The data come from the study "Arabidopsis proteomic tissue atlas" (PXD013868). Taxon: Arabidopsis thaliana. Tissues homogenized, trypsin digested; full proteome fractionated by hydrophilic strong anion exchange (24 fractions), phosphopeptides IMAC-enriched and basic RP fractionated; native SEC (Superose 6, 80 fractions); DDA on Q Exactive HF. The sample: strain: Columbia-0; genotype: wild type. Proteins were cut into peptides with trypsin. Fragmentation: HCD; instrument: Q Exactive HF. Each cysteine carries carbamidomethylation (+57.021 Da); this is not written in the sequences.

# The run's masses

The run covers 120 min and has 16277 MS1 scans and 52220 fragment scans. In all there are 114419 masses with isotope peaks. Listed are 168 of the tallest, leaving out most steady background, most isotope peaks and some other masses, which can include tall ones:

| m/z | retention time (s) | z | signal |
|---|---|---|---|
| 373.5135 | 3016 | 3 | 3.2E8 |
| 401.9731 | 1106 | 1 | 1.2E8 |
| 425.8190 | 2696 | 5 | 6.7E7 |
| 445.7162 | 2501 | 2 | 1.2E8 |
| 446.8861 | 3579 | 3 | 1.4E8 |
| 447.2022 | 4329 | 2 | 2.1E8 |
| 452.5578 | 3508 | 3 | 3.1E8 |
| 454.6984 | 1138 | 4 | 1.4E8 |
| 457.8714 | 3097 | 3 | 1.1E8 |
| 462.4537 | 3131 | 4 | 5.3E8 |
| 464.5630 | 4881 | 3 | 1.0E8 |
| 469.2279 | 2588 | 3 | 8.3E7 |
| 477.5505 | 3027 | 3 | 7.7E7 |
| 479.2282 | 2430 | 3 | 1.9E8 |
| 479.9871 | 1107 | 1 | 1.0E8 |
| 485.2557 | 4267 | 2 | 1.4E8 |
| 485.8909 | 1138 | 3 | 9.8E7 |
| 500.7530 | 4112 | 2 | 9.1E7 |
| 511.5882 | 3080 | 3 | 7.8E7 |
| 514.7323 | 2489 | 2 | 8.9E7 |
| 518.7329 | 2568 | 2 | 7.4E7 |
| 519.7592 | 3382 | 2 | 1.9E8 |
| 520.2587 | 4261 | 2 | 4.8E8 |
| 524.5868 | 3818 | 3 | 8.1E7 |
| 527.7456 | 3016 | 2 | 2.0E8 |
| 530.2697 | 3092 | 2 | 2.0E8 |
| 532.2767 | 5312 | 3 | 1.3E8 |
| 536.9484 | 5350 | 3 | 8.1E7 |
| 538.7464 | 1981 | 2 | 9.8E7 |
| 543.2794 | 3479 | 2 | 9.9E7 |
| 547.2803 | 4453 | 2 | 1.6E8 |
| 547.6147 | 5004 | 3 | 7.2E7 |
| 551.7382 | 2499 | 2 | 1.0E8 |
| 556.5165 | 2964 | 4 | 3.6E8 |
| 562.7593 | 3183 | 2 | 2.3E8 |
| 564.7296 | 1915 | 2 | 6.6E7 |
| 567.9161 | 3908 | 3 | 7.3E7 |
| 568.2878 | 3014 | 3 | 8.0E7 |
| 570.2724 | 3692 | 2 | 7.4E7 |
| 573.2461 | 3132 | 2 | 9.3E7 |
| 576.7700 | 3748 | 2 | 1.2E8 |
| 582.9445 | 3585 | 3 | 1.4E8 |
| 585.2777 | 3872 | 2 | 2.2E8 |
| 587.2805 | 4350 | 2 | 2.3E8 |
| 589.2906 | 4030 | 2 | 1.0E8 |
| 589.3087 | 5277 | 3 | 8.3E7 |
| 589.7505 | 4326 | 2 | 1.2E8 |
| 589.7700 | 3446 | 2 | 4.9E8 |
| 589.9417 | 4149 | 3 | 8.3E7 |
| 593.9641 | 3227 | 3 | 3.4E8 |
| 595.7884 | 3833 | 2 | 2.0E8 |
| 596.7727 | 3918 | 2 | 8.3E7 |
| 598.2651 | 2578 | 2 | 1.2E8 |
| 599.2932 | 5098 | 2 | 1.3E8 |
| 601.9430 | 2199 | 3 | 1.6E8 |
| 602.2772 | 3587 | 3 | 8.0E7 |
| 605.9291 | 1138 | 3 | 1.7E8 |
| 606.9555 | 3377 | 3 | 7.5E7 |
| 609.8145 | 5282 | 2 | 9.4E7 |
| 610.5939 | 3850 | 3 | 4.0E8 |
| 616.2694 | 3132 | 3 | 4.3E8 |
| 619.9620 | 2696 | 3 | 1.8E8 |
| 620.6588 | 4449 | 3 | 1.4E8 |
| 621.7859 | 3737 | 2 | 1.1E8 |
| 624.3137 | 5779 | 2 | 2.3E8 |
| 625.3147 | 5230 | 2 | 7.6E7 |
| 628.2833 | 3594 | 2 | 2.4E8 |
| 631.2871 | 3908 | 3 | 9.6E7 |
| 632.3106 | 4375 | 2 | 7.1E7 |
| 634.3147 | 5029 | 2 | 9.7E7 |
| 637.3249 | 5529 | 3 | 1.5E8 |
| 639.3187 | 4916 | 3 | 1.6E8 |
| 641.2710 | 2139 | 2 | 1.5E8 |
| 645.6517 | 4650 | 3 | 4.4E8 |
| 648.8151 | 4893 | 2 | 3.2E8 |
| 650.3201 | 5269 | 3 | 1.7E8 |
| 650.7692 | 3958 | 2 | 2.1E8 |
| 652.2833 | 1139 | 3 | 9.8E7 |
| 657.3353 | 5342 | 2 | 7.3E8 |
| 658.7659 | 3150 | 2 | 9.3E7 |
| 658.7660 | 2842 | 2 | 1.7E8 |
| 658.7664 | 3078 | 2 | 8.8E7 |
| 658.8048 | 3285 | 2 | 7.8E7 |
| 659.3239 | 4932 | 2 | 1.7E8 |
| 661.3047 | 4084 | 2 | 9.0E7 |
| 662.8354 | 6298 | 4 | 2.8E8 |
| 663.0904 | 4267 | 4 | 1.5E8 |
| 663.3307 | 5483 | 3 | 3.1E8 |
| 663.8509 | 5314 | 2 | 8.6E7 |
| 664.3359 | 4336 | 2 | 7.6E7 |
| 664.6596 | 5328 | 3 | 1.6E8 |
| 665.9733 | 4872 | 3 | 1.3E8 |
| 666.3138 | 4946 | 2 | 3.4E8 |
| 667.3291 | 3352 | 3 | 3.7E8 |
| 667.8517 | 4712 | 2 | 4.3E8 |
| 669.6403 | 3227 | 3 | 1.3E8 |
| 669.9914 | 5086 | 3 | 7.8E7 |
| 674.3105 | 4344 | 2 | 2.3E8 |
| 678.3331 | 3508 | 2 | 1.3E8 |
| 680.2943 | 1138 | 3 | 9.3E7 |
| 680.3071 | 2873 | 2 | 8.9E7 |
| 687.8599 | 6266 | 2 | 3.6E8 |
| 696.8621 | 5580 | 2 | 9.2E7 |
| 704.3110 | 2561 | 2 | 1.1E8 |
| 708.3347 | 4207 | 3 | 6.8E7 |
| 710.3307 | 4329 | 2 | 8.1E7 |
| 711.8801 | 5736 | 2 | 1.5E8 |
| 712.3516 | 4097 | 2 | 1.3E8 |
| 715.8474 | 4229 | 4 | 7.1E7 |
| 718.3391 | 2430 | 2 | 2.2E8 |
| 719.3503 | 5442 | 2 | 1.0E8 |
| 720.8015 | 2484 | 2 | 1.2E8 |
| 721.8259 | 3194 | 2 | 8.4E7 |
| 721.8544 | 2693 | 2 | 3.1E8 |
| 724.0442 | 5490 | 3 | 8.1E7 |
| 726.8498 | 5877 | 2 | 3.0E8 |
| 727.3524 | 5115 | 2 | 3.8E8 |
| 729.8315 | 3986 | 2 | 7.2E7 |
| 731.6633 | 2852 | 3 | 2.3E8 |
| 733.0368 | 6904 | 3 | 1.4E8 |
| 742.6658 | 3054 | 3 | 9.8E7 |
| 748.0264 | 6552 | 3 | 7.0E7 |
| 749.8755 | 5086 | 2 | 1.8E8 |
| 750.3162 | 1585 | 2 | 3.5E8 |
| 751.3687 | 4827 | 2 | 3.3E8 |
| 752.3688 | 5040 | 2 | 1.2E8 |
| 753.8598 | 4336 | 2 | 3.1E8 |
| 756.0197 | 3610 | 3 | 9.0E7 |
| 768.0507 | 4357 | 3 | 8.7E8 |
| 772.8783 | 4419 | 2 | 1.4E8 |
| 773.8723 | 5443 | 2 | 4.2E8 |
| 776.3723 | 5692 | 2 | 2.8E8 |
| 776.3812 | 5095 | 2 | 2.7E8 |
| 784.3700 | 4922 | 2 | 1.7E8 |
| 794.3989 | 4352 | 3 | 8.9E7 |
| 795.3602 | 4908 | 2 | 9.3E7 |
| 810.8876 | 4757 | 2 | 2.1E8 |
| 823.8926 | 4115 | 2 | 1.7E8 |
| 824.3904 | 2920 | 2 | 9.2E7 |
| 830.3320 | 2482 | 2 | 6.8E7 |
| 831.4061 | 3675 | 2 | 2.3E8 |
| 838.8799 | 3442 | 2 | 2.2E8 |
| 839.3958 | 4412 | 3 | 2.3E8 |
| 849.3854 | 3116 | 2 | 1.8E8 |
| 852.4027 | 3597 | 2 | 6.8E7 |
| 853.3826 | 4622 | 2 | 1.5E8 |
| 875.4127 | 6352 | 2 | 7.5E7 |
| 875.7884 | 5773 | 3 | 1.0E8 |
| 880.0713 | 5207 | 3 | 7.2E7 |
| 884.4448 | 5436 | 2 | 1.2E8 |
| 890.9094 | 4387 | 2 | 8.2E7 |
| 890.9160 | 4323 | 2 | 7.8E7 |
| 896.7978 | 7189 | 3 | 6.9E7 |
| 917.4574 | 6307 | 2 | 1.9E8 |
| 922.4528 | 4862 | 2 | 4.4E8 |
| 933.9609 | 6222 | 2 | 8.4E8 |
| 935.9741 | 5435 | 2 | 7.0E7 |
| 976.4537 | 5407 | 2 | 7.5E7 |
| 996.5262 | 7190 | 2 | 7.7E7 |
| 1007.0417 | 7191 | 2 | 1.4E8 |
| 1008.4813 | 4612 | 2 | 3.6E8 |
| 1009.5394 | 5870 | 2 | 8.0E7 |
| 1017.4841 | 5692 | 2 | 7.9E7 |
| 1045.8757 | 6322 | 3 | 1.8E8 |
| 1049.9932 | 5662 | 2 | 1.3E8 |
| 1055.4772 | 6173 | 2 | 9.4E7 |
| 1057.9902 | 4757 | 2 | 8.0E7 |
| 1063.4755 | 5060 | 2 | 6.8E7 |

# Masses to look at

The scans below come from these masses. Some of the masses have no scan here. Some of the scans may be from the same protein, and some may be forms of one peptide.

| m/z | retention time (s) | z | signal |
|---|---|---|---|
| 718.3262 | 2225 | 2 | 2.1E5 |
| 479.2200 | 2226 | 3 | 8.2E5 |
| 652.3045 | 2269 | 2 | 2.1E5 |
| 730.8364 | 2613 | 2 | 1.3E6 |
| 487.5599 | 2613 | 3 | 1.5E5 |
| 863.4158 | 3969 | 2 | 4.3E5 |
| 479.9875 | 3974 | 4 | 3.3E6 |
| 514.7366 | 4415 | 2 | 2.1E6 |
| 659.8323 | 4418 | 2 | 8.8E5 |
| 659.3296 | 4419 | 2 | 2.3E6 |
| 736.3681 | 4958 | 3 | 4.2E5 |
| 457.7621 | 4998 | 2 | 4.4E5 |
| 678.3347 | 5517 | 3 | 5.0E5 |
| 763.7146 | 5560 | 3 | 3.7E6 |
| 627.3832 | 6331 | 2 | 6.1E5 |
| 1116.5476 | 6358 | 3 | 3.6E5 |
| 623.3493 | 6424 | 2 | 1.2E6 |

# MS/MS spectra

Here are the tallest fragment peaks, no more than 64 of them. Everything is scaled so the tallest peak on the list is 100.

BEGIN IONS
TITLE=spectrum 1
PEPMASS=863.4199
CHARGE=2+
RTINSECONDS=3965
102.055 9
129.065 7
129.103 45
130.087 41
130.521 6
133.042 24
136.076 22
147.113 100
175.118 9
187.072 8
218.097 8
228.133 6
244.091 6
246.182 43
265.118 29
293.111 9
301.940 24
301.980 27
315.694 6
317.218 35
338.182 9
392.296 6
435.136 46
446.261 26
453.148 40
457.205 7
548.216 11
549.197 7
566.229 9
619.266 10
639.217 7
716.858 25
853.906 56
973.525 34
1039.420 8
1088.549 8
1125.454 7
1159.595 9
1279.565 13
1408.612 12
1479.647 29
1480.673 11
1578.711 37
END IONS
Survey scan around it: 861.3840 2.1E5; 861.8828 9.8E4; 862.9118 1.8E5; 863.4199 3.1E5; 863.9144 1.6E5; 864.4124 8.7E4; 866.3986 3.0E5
Hits: unassigned

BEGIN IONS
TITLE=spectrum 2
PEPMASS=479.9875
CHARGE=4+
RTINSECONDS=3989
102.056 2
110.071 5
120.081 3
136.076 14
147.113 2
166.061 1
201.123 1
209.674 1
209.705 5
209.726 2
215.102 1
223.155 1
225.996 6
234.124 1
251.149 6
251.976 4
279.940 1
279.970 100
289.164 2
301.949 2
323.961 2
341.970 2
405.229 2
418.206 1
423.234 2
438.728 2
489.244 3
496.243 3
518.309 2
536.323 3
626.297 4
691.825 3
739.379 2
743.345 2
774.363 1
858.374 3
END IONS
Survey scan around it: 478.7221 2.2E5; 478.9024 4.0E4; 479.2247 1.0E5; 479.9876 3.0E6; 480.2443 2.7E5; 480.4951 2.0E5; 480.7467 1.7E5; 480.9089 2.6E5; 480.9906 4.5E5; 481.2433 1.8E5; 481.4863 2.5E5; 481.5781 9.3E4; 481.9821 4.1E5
Hits: unknown

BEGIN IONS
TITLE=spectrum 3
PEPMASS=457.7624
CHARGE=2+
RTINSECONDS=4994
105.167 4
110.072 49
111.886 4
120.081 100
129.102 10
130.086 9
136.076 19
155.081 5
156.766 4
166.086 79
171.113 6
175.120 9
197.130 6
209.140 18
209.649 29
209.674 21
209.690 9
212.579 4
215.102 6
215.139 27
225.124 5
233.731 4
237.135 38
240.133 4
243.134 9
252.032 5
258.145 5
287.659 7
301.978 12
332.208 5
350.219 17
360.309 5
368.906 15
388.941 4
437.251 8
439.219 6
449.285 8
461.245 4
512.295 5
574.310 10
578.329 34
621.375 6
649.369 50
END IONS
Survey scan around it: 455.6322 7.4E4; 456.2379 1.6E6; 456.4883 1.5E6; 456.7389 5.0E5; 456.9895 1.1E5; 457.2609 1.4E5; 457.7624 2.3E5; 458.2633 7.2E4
Hits:
#1 HVLVEAVF as its M+1 isotope - 99%
Source protein: hypothetical protein (AT9943_LOCUS6893, A0A7G2E8X0)
Annotation:
Imm-H 110.072
Imm-F 120.081
y1 166.086
internal AV 171.113
a2 209.140
b2 237.135
b3-H2O 332.208
b3 350.219
b4 449.285
b5 578.329
a6 621.375
b6 649.369

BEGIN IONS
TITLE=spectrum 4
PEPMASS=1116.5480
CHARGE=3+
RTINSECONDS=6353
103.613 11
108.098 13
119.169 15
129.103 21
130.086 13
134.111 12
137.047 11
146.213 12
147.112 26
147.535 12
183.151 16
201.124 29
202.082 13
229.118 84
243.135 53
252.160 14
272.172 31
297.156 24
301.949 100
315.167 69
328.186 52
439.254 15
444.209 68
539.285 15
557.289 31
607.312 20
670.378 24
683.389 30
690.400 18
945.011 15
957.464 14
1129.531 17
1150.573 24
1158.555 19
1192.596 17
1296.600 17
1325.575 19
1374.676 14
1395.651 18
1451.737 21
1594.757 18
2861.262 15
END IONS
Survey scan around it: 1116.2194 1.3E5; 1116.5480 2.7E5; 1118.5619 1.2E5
Hits:
#1 NSLELLSSMLNTEGKPNHTEDDLTVSLMEK as its M+2 isotope - 85%
Source protein: TOM1-like protein 2 (TOL2, Q9LNC6)
Annotation:
y1-H2O 129.103
y1-NH3 130.086
y1 147.112
b2 202.082
b3-H2O 297.156
b3 315.167
b4 444.209
b5-H2O 539.285
b5 557.289
y5 607.312
b6 670.378
y17 2+ 957.464
y20 2+ 1129.531
y10 1150.573

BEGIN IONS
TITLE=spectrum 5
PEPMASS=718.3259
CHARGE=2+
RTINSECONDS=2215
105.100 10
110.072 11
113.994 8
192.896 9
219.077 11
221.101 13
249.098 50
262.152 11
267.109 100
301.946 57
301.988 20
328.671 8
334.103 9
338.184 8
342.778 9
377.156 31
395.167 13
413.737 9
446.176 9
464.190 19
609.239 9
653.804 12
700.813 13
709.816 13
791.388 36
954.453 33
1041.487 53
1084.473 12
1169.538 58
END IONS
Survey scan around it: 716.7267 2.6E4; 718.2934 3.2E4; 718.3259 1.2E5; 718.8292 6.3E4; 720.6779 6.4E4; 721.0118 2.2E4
Hits:
#1 EHQSYGELTESR - 99%
Source protein: Dynamin-related protein 3A (DRP3A, Q8S944)
Annotation:
Imm-H 110.072
b2-H2O 249.098
y2 262.152
b2 267.109
b3-H2O 377.156
b3 395.167
b4-H2O 464.190
y11 2+ 653.804
precursor-NH3 2+ 709.816
y7 791.388
y8 954.453
y9 1041.487
y10 1169.538

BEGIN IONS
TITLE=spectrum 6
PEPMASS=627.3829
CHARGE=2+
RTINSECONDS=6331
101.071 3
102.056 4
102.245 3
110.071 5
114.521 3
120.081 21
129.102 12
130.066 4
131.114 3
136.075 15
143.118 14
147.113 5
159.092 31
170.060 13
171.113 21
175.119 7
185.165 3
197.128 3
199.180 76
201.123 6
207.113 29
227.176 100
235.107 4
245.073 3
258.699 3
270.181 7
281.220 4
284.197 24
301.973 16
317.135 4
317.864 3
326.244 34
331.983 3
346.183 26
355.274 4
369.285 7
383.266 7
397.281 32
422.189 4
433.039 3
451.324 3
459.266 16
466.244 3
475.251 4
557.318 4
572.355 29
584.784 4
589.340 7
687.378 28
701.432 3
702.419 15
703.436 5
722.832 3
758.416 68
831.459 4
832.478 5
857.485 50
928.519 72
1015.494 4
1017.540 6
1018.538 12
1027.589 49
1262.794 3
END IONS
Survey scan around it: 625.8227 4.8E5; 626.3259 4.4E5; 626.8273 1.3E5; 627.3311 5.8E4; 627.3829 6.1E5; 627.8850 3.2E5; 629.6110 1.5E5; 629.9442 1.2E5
Hits:
#1 LLVAVADLLGNR - 99%
Source protein: hypothetical protein (AT9943_LOCUS6893, A0A7G2E8X0)
Annotation:
internal VA-CO 143.118
internal VA 171.113
y1 175.119
a2 199.180
b2 227.176
internal VAV 270.181
internal LVA 284.197
b3 326.244
y3 346.183
a4 369.285
internal LVAV 383.266
b4 397.281
y4 459.266
y5 572.355
y6 687.378
y7 758.416
y8 857.485
y9 928.519
y10 1027.589

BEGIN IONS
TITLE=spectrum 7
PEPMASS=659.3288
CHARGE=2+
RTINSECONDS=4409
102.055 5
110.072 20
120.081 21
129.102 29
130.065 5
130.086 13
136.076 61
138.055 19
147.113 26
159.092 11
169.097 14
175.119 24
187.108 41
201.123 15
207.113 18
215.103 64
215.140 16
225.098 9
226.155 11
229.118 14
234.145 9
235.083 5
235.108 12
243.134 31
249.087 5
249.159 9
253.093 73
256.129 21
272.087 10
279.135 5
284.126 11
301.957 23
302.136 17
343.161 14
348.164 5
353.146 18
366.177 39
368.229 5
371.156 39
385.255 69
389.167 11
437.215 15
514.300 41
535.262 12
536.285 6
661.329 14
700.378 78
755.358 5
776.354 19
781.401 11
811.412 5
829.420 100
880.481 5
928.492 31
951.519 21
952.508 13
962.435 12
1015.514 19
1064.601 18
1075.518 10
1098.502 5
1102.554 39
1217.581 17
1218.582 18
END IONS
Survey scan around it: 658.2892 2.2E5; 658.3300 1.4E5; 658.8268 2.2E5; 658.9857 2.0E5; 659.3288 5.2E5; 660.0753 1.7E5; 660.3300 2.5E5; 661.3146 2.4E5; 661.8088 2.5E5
Hits:
#1 VDSSVEWEPLR as its M+1 isotope - 99%
Source protein: T7N9.16 (O04559)
Annotation:
Imm-E 102.055
Imm-W 159.092
y1 175.119
a2 187.108
internal VE-CO 201.123
b2 215.103
internal VE 229.118
b3-H2O 284.126
b3 302.136
y3-NH3 368.229
b4-H2O 371.156
y3 385.255
b4 389.167
y4 514.300
y5 700.378
y6-H2O 811.412
y6 829.420
y7 928.492
y8 1015.514
y9 1102.554
y10 1217.581
y10 M+1 1218.582

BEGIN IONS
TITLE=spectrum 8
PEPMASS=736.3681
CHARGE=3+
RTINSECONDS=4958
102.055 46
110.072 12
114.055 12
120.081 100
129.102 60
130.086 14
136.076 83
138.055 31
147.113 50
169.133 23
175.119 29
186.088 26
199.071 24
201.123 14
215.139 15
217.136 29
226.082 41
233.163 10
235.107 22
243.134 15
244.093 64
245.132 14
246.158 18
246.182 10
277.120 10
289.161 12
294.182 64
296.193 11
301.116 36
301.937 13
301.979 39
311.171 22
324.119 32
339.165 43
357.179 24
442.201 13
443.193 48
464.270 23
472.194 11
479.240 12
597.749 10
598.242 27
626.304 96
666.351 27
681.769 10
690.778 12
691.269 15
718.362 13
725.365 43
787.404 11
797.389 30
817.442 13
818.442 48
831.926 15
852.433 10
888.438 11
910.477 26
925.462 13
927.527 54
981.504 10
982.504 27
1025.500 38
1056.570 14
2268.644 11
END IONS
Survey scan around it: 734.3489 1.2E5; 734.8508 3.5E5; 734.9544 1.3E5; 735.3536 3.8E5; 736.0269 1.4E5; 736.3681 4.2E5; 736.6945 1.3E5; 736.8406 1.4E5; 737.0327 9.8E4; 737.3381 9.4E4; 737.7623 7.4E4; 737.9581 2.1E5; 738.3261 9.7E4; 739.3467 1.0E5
Hits:
#1 ENLFEEM(ox)LQEPDEIAVKR as its M+1 isotope - 85%
Source protein: Dynamin-related protein 3A (DRP3A, Q8S944)
Annotation:
a1 102.055
Imm-F 120.081
y1 175.119
b2-H2O 226.082
b2 244.093
b3-H2O 339.165
b3 357.179
y8 2+ 464.270
y13 2+ 787.404
y15 2+ 925.462
y8 927.527
y9 1056.570

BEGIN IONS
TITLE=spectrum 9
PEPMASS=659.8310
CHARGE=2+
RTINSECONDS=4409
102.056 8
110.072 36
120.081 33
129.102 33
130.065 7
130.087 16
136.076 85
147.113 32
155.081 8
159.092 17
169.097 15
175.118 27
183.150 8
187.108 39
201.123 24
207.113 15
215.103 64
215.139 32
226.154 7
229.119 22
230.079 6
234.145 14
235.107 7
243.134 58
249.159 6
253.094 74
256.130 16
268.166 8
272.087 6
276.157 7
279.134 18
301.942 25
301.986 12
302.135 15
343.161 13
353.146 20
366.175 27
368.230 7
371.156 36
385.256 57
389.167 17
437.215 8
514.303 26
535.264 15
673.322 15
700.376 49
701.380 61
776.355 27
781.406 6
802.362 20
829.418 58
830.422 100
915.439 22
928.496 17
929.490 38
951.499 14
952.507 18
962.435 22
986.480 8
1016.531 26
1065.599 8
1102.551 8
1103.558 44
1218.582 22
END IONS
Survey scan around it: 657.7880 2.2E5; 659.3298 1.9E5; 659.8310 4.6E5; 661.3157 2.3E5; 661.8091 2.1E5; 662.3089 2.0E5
Hits:
#1 VDSSVEWEPLR as its M+2 isotope - 99%
Source protein: T7N9.16 (O04559)
Annotation:
Imm-E 102.056
Imm-W 159.092
y1 175.118
a2 187.108
b2 215.103
b3 302.135
y3-NH3 368.230
b4-H2O 371.156
y3 385.256
b4 389.167
y4 514.303
y5 700.376
y5 M+1 701.380
y6 829.418
y6 M+1 830.422
y7 928.496
y9 1102.551
y9 M+1 1103.558

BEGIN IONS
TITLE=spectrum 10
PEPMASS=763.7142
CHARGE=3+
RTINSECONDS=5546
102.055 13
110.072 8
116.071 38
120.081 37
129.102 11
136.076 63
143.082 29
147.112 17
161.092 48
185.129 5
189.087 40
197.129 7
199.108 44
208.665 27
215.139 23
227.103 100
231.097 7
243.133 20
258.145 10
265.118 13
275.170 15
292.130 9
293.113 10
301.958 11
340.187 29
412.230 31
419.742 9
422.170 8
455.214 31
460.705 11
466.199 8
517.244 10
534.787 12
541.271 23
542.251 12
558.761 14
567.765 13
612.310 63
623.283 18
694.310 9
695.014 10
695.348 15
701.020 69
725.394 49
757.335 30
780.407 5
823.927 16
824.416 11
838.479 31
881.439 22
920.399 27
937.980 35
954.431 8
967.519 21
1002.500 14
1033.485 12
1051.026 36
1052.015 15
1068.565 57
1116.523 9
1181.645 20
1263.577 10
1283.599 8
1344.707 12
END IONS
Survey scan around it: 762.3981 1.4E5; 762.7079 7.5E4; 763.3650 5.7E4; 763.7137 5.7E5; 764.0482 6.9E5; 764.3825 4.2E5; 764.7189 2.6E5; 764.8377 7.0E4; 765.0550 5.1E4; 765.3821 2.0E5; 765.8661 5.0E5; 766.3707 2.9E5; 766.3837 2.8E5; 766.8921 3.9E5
Hits:
#1 STPEIDSSQYLTELLAEHQK - 99%
Source protein: KH domain-containing protein At2g38610 (At2g38610, Q9ZVI3)
Annotation:
Imm-E 102.055
Imm-H 110.072
y1-H2O 129.102
Imm-Y 136.076
y1 147.112
a2 161.092
internal LA 185.129
b2 189.087
internal LT-H2O 197.129
internal TP 199.108
internal LT 215.139
internal PE 227.103
internal TE 231.097
internal EI 243.133
a3 258.145
y2 275.170
internal QY 292.130
internal PEI 340.187
y3 412.230
y7 2+ 419.742
internal PEID 455.214
y9 2+ 534.787
y4 541.271
y5 612.310
y18 3+ 701.020
y6 725.394
y13 2+ 780.407
y14 2+ 823.927
y7 838.479
y15 2+ 881.439
y16 2+ 937.980
y8 967.519
y17 2+ 1002.500
y18 2+ 1051.026
y9 1068.565
y10 1181.645
y11 1344.707

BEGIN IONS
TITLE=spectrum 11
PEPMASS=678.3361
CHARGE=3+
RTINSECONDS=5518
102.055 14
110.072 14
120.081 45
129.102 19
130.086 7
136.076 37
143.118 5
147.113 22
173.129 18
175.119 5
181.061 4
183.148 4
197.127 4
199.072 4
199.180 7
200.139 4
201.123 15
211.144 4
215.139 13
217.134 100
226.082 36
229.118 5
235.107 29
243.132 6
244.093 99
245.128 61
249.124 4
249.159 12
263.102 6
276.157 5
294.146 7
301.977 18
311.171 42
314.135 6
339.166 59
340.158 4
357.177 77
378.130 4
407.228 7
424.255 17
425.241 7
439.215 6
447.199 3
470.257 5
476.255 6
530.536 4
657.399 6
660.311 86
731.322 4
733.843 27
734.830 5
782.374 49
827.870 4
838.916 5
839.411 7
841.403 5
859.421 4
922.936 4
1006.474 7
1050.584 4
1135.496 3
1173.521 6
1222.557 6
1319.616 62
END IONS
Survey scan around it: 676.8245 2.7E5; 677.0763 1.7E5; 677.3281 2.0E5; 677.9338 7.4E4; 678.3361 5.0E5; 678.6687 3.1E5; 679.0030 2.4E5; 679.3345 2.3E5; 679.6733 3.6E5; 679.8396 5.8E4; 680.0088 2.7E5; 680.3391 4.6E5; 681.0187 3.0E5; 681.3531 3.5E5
Hits:
#1 ENLIPFPSEFKYEYEK - 99%
Source protein: Protein FAR1-RELATED SEQUENCE 12 (FRS12, Q3E7I5)
Annotation:
a1 102.055
Imm-F 120.081
y1-H2O 129.102
y1-NH3 130.086
Imm-Y 136.076
y1 147.113
internal IP-CO 183.148
internal IP 211.144
internal PF-CO 217.134
b2-H2O 226.082
b2 244.093
internal PF 245.128
y2 276.157
internal PSE 314.135
b3-H2O 339.166
b3 357.177
y3 439.215
b4 470.257
y10 2+ 660.311
y5 731.322
y11 2+ 733.843
y12 2+ 782.374
y13 2+ 838.916
y13 2+ M+1 839.411
y6-H2O 841.403
y6 859.421
y7 1006.474
y9 1222.557
y10 1319.616

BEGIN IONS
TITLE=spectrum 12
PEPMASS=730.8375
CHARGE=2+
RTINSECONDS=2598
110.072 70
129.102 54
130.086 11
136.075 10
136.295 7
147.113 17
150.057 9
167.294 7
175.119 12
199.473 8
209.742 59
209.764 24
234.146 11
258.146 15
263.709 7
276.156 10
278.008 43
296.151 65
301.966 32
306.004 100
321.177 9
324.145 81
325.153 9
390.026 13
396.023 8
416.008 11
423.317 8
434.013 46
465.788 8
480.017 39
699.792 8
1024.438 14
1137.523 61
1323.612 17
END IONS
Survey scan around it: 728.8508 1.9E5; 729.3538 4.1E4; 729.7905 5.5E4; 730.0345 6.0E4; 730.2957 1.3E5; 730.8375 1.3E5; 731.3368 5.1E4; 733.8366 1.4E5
Hits:
#1 HWLEEESSAASSK - 99%
Source protein: Transmembrane protein (At5g14105, A0A178UG59)
Annotation:
Imm-H 110.072
y1-H2O 129.102
y1-NH3 130.086
y1 147.113
y2 234.146
a2 296.151
y3 321.177
b2 324.145
y10 1024.438
y11 1137.523
y12 1323.612

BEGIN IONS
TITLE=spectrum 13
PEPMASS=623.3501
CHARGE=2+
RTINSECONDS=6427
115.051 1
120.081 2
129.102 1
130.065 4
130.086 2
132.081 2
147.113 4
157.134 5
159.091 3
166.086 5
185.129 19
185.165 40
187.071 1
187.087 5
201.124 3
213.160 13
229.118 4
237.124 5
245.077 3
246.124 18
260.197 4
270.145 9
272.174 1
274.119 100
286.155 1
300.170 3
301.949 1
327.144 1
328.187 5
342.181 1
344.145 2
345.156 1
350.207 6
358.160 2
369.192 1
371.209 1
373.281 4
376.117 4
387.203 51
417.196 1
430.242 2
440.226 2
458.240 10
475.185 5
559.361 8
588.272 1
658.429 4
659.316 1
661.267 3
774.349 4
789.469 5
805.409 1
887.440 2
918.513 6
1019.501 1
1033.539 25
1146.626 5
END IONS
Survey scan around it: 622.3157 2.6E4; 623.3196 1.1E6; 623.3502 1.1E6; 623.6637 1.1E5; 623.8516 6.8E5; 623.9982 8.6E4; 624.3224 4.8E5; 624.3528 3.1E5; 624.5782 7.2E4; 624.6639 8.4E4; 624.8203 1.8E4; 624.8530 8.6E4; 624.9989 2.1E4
Hits:
#1 VLDEMVWLIK - 99%
Source protein: TOM1-like protein 2 (TOL2, Q9LNC6)
Annotation:
y1-H2O 129.102
y1-NH3 130.086
y1 147.113
Imm-W 159.091
a2 185.165
b2 213.160
y2 260.197
b3 328.187
internal LDE 358.160
y3 373.281
internal DEM 376.117
internal MVW 417.196
internal DEMV 475.185
y4 559.361
b5 588.272
y5 658.429
y6 789.469
y7 918.513
y8 1033.539
y9 1146.626

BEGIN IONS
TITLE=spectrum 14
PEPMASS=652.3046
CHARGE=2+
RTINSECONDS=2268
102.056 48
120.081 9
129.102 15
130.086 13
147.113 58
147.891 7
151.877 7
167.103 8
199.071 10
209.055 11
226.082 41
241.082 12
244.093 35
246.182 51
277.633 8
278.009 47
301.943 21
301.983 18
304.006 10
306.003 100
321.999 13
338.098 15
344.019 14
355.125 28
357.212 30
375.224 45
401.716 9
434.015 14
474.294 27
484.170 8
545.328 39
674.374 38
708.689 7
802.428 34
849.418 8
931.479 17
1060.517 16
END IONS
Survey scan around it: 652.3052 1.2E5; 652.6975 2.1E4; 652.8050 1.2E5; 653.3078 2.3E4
Hits:
#1 ENEEQEAVEVK - 99%
Source protein: non-specific serine/threonine protein kinase (SRPK4, F4J982)
Annotation:
a1 102.056
y1-H2O 129.102
y1-NH3 130.086
y1 147.113
b2-H2O 226.082
b2 244.093
y2 246.182
b3-H2O 355.125
y3-H2O 357.212
y3 375.224
y7 2+ 401.716
y4 474.294
b4-H2O 484.170
y5 545.328
y6 674.374
y7 802.428
y8 931.479
y9 1060.517

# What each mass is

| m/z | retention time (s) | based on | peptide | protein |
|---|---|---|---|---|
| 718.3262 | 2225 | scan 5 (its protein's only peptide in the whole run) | EHQSYGELTESR | DRP3A (rests on one peptide) |
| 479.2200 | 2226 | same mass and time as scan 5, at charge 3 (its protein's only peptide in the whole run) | EHQSYGELTESR | DRP3A (rests on one peptide) |
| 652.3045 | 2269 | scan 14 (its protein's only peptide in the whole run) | ENEEQEAVEVK | SRPK4 (rests on one peptide) |
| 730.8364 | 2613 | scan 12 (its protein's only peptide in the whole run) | HWLEEESSAASSK | Transmembrane protein (A0A178UG59) (rests on one peptide) |
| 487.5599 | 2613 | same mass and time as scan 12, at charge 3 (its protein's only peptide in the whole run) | HWLEEESSAASSK | Transmembrane protein (A0A178UG59) (rests on one peptide) |
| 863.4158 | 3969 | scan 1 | unknown | - |
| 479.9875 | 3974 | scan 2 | unknown | - |
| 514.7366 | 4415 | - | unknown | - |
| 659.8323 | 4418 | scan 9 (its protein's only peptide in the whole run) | VDSSVEWEPLR as its M+2 isotope | T7N9.16 (O04559) (rests on one peptide) |
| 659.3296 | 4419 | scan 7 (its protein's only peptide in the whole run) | VDSSVEWEPLR as its M+1 isotope | T7N9.16 (O04559) (rests on one peptide) |
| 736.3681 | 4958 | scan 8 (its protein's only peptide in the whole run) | ENLFEEM(ox)LQEPDEIAVKR as its M+1 isotope | DRP3A (rests on one peptide) |
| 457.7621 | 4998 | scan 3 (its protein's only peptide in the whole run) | HVLVEAVF as its M+1 isotope | hypothetical protein (A0A7G2E8X0) (rests on one peptide) |
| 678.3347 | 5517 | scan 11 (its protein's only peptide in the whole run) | ENLIPFPSEFKYEYEK | FRS12 (rests on one peptide) |
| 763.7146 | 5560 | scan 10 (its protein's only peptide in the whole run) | STPEIDSSQYLTELLAEHQK | At2g38610 (rests on one peptide) |
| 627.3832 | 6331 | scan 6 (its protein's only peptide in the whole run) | LLVAVADLLGNR | hypothetical protein (A0A7G2E8X0) (rests on one peptide) |
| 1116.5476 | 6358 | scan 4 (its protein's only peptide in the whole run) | NSLELLSSMLNTEGKPNHTEDDLTVSLMEK as its M+2 isotope | TOL2 (rests on one peptide) |
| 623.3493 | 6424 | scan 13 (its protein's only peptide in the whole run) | VLDEMVWLIK | TOL2 (rests on one peptide) |

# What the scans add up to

- Scans 3 and 6: 2 peptides of hypothetical protein (AT9943_LOCUS6893, A0A7G2E8X0). These scans cover residues 938-949 and 1148-1155 of its 1155 residues.
- Scans 4 and 13: 2 peptides of TOM1-like protein 2 (TOL2, Q9LNC6). These scans cover residues 117-126 and 237-266 of its 383 residues.
- Scans 5 and 8: 2 peptides of Dynamin-related protein 3A (DRP3A, Q8S944). These scans cover residues 346-357 and 719-736 of its 808 residues.